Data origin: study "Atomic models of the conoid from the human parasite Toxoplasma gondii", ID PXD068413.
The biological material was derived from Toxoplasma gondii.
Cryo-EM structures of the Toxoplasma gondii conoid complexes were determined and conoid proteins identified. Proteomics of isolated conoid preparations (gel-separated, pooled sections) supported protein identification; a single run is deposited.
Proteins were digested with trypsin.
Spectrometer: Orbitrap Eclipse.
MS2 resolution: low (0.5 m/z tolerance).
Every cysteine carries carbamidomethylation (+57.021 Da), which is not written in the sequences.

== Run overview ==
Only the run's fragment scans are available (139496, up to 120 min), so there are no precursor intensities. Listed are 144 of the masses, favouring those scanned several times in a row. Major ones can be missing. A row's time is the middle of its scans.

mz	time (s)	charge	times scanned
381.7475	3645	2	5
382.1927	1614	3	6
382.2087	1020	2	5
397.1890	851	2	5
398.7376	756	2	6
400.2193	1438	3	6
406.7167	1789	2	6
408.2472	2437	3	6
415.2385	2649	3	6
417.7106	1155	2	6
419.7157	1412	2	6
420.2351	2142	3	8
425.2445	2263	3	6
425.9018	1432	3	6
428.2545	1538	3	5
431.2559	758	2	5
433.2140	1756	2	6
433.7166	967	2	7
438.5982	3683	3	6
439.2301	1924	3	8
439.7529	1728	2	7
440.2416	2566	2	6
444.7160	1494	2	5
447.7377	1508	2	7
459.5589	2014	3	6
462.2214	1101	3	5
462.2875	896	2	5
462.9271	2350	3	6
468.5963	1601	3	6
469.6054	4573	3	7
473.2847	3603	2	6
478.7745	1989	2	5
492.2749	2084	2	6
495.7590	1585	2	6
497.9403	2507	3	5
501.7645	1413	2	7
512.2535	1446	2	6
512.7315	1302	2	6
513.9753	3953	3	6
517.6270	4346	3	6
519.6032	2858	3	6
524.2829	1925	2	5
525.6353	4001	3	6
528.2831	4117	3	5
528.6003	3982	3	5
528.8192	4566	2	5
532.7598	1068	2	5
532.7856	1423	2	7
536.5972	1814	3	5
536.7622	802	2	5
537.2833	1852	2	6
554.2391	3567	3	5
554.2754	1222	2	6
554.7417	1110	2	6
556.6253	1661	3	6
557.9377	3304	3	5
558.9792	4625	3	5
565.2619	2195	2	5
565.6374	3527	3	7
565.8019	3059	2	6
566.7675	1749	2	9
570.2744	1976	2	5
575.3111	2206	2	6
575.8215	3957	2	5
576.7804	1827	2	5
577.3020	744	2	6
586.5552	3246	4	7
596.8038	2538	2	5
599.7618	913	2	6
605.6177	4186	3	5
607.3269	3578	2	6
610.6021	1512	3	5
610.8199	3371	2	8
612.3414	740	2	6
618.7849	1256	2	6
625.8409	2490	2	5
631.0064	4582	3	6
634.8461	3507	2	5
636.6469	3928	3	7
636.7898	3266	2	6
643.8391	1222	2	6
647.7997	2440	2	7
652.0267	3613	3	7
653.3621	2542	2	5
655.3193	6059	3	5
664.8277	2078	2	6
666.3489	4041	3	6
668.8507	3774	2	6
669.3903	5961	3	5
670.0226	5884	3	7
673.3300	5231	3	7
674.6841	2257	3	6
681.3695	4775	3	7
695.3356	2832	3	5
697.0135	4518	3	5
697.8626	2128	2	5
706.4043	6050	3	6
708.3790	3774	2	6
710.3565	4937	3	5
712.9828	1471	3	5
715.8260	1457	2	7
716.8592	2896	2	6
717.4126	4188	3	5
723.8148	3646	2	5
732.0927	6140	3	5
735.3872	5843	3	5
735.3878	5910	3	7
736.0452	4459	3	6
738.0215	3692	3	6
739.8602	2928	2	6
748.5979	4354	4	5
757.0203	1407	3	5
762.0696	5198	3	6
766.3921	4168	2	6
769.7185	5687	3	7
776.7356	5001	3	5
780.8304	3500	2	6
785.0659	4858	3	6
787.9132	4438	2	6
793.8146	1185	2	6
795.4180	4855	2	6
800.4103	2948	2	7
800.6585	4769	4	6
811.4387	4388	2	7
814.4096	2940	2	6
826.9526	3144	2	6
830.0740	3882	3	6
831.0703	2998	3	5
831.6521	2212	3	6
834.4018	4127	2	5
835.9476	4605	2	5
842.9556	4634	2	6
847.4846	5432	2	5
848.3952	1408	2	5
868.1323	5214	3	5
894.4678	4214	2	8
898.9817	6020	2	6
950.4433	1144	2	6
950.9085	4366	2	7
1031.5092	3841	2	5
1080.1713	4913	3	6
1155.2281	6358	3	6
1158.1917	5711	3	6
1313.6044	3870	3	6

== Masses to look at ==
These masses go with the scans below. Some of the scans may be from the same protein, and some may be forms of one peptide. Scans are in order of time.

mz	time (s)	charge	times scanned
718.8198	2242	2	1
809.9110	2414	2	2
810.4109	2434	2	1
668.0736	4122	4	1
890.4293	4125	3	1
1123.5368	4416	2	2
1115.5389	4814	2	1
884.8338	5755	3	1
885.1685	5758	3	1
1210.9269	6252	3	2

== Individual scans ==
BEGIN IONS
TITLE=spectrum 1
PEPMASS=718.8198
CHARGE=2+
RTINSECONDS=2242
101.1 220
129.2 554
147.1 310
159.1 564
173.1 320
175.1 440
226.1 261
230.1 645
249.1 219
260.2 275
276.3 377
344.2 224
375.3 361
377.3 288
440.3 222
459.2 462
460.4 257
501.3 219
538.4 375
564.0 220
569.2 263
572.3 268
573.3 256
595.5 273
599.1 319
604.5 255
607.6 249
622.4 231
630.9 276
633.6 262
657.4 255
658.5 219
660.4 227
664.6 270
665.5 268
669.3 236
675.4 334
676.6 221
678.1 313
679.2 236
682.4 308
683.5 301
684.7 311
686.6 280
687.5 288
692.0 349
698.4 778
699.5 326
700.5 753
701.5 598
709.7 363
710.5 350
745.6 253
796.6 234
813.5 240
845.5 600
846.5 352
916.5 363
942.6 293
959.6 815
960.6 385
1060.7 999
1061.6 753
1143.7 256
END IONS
Peak identities: y1 = 175.1, y2 = 276.3, y3 = 375.3, y4 = 538.4, y5 = 698.4, y6 = 845.5, y7 = 959.6, y8 = 1060.7, y9 2+ = 604.5, y11 2+ = 675.4, b2 = 159.1, b3 = 230.1, b4 = 377.3, y9-H2O 2+ = 595.5, y10-H2O 2+ = 630.9, precursor-H2O 2+ = 709.7, y5 isotope = 699.5, y6 isotope = 846.5, y7 isotope = 960.6, y8 isotope = 1061.6
Leading candidate: SAAM(+15.99)TNFCYVTR, 0.99
From: 50S ribosomal protein L33, putative (TGME49_308930, A0A125YRM7)

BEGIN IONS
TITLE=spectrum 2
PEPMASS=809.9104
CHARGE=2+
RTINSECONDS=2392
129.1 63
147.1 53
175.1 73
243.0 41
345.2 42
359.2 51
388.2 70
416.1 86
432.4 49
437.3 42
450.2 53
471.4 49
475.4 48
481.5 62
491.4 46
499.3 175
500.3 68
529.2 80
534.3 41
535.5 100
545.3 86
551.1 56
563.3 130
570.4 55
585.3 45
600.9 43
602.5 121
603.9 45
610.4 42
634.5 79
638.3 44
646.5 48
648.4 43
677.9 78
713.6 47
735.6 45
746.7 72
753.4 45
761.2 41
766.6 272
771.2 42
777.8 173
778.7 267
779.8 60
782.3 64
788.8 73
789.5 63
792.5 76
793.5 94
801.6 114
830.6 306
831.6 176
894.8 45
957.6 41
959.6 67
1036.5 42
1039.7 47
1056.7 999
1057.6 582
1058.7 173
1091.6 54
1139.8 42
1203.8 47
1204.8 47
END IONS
Peak identities: y1 = 175.1, y3 = 359.2, y6 = 634.5, y8 = 830.6, y9 = 959.6, y10 = 1056.7, y11 = 1203.8, y11 2+ = 602.5, y15 2+ = 753.4, b4 = 345.2, b6 = 563.3, b8 = 789.5, b6-H2O = 545.3, a5 = 388.2, a6 = 535.5, b5 or y8 2+ = 416.1, y10 2+ or y5-H2O = 529.2, y8 isotope = 831.6, y10 isotope = 1057.6
Leading candidate: LSGSAM(+15.99)PEPVSTSALR, 0.99
From: Large ribosomal subunit protein uL24c (TGME49_239720, A0A125YMH9)

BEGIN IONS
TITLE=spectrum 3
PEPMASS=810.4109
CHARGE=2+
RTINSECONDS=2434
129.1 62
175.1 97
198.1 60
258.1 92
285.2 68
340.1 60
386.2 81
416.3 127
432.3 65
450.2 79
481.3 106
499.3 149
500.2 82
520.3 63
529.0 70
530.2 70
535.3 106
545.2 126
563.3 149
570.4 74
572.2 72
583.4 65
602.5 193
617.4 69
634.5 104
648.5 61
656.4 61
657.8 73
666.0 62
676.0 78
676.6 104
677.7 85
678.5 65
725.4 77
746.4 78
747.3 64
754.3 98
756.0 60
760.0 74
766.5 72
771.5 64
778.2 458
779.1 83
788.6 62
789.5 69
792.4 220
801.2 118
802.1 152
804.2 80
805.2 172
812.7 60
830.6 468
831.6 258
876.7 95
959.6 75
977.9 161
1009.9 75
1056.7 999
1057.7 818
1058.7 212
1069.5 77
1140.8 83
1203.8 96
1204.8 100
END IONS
Peak identities: y1 = 175.1, y6 = 634.5, y8 = 830.6, y9 = 959.6, y10 = 1056.7, y10 2+ = 529.0, y11 = 1203.8, y11 2+ = 602.5, b3 = 258.1, b5 = 416.3, b6 = 563.3, b8 = 789.5, y6-NH3 = 617.4, y8-H2O = 812.7, b6-H2O = 545.2, b8-H2O = 771.5, a6 = 535.3, precursor-H2O 2+ = 801.2, y8 isotope = 831.6, y10 isotope = 1057.7
Leading candidate: LSGSAM(+15.99)PEPVSTSALR isolated at M+1, 0.90
From: Large ribosomal subunit protein uL24c (TGME49_239720, A0A125YMH9)

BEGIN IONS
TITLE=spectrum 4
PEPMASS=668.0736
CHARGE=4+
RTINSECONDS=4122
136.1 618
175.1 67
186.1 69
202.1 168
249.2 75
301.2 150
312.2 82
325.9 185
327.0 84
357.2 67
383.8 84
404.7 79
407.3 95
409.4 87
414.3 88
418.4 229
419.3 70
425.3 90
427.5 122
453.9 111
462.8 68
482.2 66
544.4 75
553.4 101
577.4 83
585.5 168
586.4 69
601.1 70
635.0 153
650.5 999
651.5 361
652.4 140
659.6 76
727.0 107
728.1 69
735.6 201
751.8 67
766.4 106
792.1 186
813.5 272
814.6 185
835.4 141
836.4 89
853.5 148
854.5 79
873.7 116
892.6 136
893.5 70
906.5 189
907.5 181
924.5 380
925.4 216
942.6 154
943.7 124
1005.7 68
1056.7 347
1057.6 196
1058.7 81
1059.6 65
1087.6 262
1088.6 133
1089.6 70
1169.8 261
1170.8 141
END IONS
Peak identities: y1 = 175.1, y3 = 425.3, y5 = 553.4, y6 = 650.5, y6 2+ = 325.9, y7 = 813.5, y8 = 942.6, y9 = 1056.7, y10 = 1169.8, y10 2+ = 585.5, y11 2+ = 635.0, y13 2+ = 735.6, y14 2+ = 792.1, y15 2+ = 873.7, b7 = 766.4, b7 2+ = 383.8, b8 = 853.5, b8 2+ = 427.5, b9 = 924.5, b10 = 1087.6, b10 2+ = 544.4, b8-H2O = 835.4, b9-H2O = 906.5, y7 2+ or y3-H2O = 407.3, imm(Y) = 136.1, y6 isotope = 651.5, y7 isotope = 814.6, b8 isotope = 854.5, b9 isotope = 925.4, y9 isotope = 1057.6, b10 isotope = 1088.6, y10 isotope = 1170.8
Leading candidate: AVHNDDNSAYLSNVLNEYPGAHIR, 0.99
From: Aspartic protease 3 (ASP3, Q6J6C2)

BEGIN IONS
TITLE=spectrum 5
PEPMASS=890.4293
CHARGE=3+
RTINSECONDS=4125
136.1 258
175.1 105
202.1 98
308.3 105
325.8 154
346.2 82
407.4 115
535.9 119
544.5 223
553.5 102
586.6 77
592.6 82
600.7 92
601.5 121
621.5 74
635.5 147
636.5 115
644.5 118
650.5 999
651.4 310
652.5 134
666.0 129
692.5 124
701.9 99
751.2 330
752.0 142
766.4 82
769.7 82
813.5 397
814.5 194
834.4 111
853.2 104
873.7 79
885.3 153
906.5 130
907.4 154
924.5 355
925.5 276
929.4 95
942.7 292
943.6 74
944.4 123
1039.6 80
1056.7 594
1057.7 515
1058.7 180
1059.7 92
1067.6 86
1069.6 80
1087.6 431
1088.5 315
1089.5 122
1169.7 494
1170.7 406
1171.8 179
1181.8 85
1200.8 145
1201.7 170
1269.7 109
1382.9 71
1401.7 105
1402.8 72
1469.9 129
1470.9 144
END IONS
Same neutral mass as scan 4, in a different charge state and at about the same time. Recurring here: scan 4's y5, y6, y6 2+, y7, y8, y9, y10 and y15 2+.
Peak identities: y1 = 175.1, y5 = 553.5, y6 = 650.5, y6 2+ = 325.8, y7 = 813.5, y8 = 942.7, y9 = 1056.7, y10 = 1169.7, y12 = 1382.9, y13 = 1469.9, y15 2+ = 873.7, y21 2+ = 1181.8, b3 = 308.3, b7 = 766.4, b9 = 924.5, b10 2+ = 544.5, b11 = 1200.8, b12 2+ = 644.5, b13 = 1401.7, b14 2+ = 751.2, y9-NH3 = 1039.6, b9-H2O = 906.5, b9-NH3 = 907.4, b10-H2O = 1069.6, y3-H2O or y7 2+ = 407.4, b10 or b20 2+ = 1087.6, imm(Y) = 136.1, y6 isotope = 651.4, y7 isotope = 814.5, y10 isotope = 1170.7, b13 isotope = 1402.8, y13 isotope = 1470.9
Leading candidate: AVHNDDNSAYLSNVLNEYPGAHIR, 0.99
From: Aspartic protease 3 (ASP3, Q6J6C2)

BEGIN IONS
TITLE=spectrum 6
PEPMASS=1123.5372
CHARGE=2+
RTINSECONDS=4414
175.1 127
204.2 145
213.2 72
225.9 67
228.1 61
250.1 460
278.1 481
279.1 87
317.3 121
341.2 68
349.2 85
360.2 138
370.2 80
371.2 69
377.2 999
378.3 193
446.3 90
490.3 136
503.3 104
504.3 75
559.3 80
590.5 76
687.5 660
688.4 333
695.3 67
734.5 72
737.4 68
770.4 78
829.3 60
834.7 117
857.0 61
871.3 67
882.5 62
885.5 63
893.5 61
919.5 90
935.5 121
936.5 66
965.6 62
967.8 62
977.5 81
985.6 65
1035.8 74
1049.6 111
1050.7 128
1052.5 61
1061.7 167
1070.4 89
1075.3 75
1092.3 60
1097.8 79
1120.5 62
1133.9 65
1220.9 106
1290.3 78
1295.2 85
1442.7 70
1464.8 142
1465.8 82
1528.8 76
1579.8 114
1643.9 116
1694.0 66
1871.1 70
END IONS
Peak identities: y2 = 204.2, y3 = 317.3, y4 = 446.3, y5 = 503.3, y6 = 590.5, y7 = 687.5, y10 = 1049.6, y15 = 1528.8, y16 = 1643.9, b2 = 278.1, b3 = 377.2, b4 = 490.3, b3-NH3 = 360.2, a2 = 250.1, a3 = 349.2, y8 or a8 = 834.7, b3 isotope = 378.3, y7 isotope = 688.4
Leading candidate: NYVILDSGTSFNTM(+15.99)PSGELGK, 0.99
From: Aspartic protease 3 (ASP3, Q6J6C2)

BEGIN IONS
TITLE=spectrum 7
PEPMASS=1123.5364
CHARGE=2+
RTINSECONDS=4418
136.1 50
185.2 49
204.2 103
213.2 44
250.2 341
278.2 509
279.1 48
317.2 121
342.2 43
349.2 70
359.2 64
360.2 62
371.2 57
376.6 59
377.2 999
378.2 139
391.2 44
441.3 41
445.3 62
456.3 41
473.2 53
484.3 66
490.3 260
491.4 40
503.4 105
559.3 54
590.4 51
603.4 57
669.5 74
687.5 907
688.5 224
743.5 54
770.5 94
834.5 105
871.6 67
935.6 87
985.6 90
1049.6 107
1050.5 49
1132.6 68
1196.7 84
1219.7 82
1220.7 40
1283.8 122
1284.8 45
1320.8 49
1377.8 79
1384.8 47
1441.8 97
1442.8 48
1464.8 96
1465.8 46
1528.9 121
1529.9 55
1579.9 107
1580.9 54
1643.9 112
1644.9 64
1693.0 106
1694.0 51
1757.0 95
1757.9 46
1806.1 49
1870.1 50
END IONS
The same precursor as scan 6 and at about the same time. Recurring here: that scan's y2, y3, y5, y6, y7, y10, y15 and y16.
Peak identities: y2 = 204.2, y3 = 317.2, y5 = 503.4, y6 = 590.4, y7 = 687.5, y8 = 834.5, y10 = 1049.6, y11 = 1196.7, y12 = 1283.8, y14 = 1441.8, y15 = 1528.9, y16 = 1643.9, y17 = 1757.0, y18 = 1870.1, b2 = 278.2, b3 = 377.2, b4 = 490.3, b5 = 603.4, y7-H2O = 669.5, b3-H2O = 359.2, b4-NH3 = 473.2, a2 = 250.2, a3 = 349.2, imm(Y) = 136.1, b3 isotope = 378.2, b4 isotope = 491.4, y7 isotope = 688.5, y12 isotope = 1284.8, y14 isotope = 1442.8, y15 isotope = 1529.9, y16 isotope = 1644.9, y17 isotope = 1757.9
Leading candidate: NYVILDSGTSFNTM(+15.99)PSGELGK, 0.99
From: Aspartic protease 3 (ASP3, Q6J6C2)

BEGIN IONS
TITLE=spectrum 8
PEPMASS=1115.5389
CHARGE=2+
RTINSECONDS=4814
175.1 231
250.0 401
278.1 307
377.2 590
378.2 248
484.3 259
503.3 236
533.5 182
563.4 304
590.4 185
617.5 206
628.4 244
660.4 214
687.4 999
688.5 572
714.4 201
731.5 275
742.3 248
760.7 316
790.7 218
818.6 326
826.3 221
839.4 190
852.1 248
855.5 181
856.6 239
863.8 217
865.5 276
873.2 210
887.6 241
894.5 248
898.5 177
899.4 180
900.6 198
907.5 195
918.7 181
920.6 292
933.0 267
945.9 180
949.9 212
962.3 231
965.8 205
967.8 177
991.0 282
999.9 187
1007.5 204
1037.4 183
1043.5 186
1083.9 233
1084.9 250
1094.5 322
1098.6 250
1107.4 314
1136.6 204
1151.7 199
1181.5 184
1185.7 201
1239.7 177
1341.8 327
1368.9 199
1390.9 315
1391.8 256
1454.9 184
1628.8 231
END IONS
Against scan 7, this peptide measures about 15.99 Da lighter. Shared peaks include scan 7's b2, b3, y5, y6 and y7. Shifted by that mass: scan 7's y8 to 818.6.
Peak identities: y5 = 503.3, y6 = 590.4, y7 = 687.4, y8 = 818.6, y13 = 1368.9, b2 = 278.1, b3 = 377.2, a2 = 250.0, precursor-NH3 2+ = 1107.4, y7 isotope = 688.5
Leading candidate: NYVILDSGTSFNTMPSGELGK, 0.90
From: Aspartic protease 3 (ASP3, Q6J6C2)

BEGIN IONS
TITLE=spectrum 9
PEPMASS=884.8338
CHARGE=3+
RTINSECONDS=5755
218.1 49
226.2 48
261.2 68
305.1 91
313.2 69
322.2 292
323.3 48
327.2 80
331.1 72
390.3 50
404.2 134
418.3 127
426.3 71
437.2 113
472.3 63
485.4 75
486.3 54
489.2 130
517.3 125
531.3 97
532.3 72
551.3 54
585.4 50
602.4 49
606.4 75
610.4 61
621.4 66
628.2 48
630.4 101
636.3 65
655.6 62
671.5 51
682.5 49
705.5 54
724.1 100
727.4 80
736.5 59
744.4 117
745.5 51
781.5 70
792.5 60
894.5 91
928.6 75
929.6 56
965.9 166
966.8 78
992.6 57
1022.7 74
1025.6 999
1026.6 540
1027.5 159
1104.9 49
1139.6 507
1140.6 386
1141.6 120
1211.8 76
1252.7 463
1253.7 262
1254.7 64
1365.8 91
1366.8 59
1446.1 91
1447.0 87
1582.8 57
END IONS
Peak identities: y2 = 322.2, y3 = 485.4, y6 2+ = 426.3, y8 2+ = 551.3, b3 = 327.2, b5 = 531.3, b6 = 630.4, b9 = 929.6, b11 = 1252.7, b11 3+ = 418.3, b12 = 1365.8, b13 3+ = 489.2, y2-NH3 = 305.1, a6 = 602.4, b11 isotope = 1253.7, b12 isotope = 1366.8
Leading candidate: AVRGFVVLSHWLVSLHRLPYFR, 0.40 / GPLSAALLPTASGAPVLLEPHPQFLR, 0.10 / anything else, 0.50
More than one peptide fits the precursor and some of the fragments.

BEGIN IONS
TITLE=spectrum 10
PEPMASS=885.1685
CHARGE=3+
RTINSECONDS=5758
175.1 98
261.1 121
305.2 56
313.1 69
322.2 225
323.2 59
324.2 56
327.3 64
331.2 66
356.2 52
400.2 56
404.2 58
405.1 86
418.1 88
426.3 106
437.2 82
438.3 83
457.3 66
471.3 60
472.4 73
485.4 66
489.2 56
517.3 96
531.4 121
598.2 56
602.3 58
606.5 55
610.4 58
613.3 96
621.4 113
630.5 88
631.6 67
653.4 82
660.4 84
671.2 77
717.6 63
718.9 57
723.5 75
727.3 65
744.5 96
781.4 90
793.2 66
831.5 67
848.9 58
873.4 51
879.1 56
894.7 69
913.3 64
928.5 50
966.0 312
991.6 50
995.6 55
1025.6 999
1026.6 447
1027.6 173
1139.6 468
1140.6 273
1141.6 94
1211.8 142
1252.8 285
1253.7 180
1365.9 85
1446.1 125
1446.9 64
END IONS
Peak identities: y1 = 175.1, y2 = 322.2, y3 = 485.4, y6 2+ = 426.3, b3 = 327.3, b5 = 531.4, b6 = 630.5, b11 = 1252.8, b12 = 1365.9, y2-NH3 = 305.2, b11 isotope = 1253.7
Leading candidate: AVRGFVVLSHWLVSLHRLPYFR isolated at M+1, 0.75 / anything else, 0.25

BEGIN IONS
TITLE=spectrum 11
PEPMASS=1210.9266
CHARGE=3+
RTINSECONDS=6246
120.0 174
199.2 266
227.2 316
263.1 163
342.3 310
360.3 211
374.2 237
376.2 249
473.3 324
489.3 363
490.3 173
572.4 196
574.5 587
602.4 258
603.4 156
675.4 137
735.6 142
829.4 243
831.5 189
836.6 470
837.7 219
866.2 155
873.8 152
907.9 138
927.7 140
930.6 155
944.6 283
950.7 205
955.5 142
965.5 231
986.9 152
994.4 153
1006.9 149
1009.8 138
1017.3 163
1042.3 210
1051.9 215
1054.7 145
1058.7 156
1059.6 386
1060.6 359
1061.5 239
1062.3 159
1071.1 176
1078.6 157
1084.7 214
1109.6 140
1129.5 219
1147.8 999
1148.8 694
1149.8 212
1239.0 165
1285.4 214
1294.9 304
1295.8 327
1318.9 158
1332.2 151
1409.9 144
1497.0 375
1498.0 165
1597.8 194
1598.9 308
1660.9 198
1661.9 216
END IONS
Peak identities: y4 = 360.3, y5 = 473.3, y6 = 572.4, y7 = 735.6, y8 = 836.6, y11 = 1147.8, y11 2+ = 574.5, y12 = 1294.9, y13 = 1409.9, y14 = 1497.0, y15 = 1597.8, b2 = 227.2, b3 = 342.3, b4 = 489.3, b5 = 602.4, b14 = 1660.9, imm(F) = 120.0, y8 isotope = 837.7, y11 isotope = 1148.8, y14 isotope = 1498.0, b14 isotope = 1661.9
Leading candidate: LLDM(+15.99)IPSKECNLDDPEFTSDFPTITYVIGGVK, 0.90
From: Aspartic protease 3 (ASP3, Q6J6C2)

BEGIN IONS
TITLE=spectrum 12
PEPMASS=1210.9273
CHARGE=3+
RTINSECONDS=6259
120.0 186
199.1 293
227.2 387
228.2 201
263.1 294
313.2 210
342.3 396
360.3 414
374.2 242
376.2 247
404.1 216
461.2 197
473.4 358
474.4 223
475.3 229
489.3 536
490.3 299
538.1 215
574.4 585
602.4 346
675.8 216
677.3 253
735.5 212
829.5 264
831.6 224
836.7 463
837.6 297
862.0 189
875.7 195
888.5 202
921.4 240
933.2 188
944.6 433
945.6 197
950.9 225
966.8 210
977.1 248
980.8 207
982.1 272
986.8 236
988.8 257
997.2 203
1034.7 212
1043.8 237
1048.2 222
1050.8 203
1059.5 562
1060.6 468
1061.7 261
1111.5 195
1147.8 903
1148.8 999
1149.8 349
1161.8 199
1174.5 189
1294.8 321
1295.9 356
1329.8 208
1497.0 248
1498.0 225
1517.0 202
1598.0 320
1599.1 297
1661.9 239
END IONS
The same precursor as scan 11 and at about the same time. Recurring here: that scan's y4, y5, y7, y8, y11, y12, y14 and y15.
Peak identities: y4 = 360.3, y5 = 473.4, y7 = 735.5, y8 = 836.7, y9 2+ = 475.3, y10 = 1050.8, y11 = 1147.8, y12 = 1294.8, y14 = 1497.0, y15 = 1598.0, y19 2+ = 1043.8, b2 = 227.2, b3 = 342.3, b4 = 489.3, b5 = 602.4, b19 2+ = 1111.5, y18-H2O 2+ = 977.1, y19-H2O 2+ = 1034.7, y21-H2O 2+ = 1148.8, y11 2+ or a5 = 574.4, imm(F) = 120.0, y8 isotope = 837.6, y14 isotope = 1498.0, y15 isotope = 1599.1
Leading candidate: LLDM(+15.99)IPSKECNLDDPEFTSDFPTITYVIGGVK, 0.99
From: Aspartic protease 3 (ASP3, Q6J6C2)

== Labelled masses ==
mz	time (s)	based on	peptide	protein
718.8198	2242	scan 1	SAAM(+15.99)TNFCYVTR	50S ribosomal protein L33, putative (A0A125YRM7)
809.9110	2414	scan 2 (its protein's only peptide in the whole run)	LSGSAM(+15.99)PEPVSTSALR	Large ribosomal subunit protein uL24c (A0A125YMH9) (rests on one peptide)
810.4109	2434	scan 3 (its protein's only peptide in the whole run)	LSGSAM(+15.99)PEPVSTSALR isolated at M+1	Large ribosomal subunit protein uL24c (A0A125YMH9) (rests on one peptide)
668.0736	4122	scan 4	AVHNDDNSAYLSNVLNEYPGAHIR	ASP3
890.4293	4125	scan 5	AVHNDDNSAYLSNVLNEYPGAHIR	ASP3
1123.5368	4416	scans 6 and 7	NYVILDSGTSFNTM(+15.99)PSGELGK	ASP3
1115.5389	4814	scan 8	NYVILDSGTSFNTMPSGELGK	ASP3
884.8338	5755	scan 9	AVRGFVVLSHWLVSLHRLPYFR (only a guess)	-
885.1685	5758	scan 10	AVRGFVVLSHWLVSLHRLPYFR isolated at M+1 (uncertain)	-
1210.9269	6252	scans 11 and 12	LLDM(+15.99)IPSKECNLDDPEFTSDFPTITYVIGGVK	ASP3

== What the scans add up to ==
- Scans 4, 5, 6, 7, 8, 11 and 12: 3 peptides of Aspartic protease 3 (ASP3, Q6J6C2). These scans cover residues 485-537 and 602-625 of its 643 residues.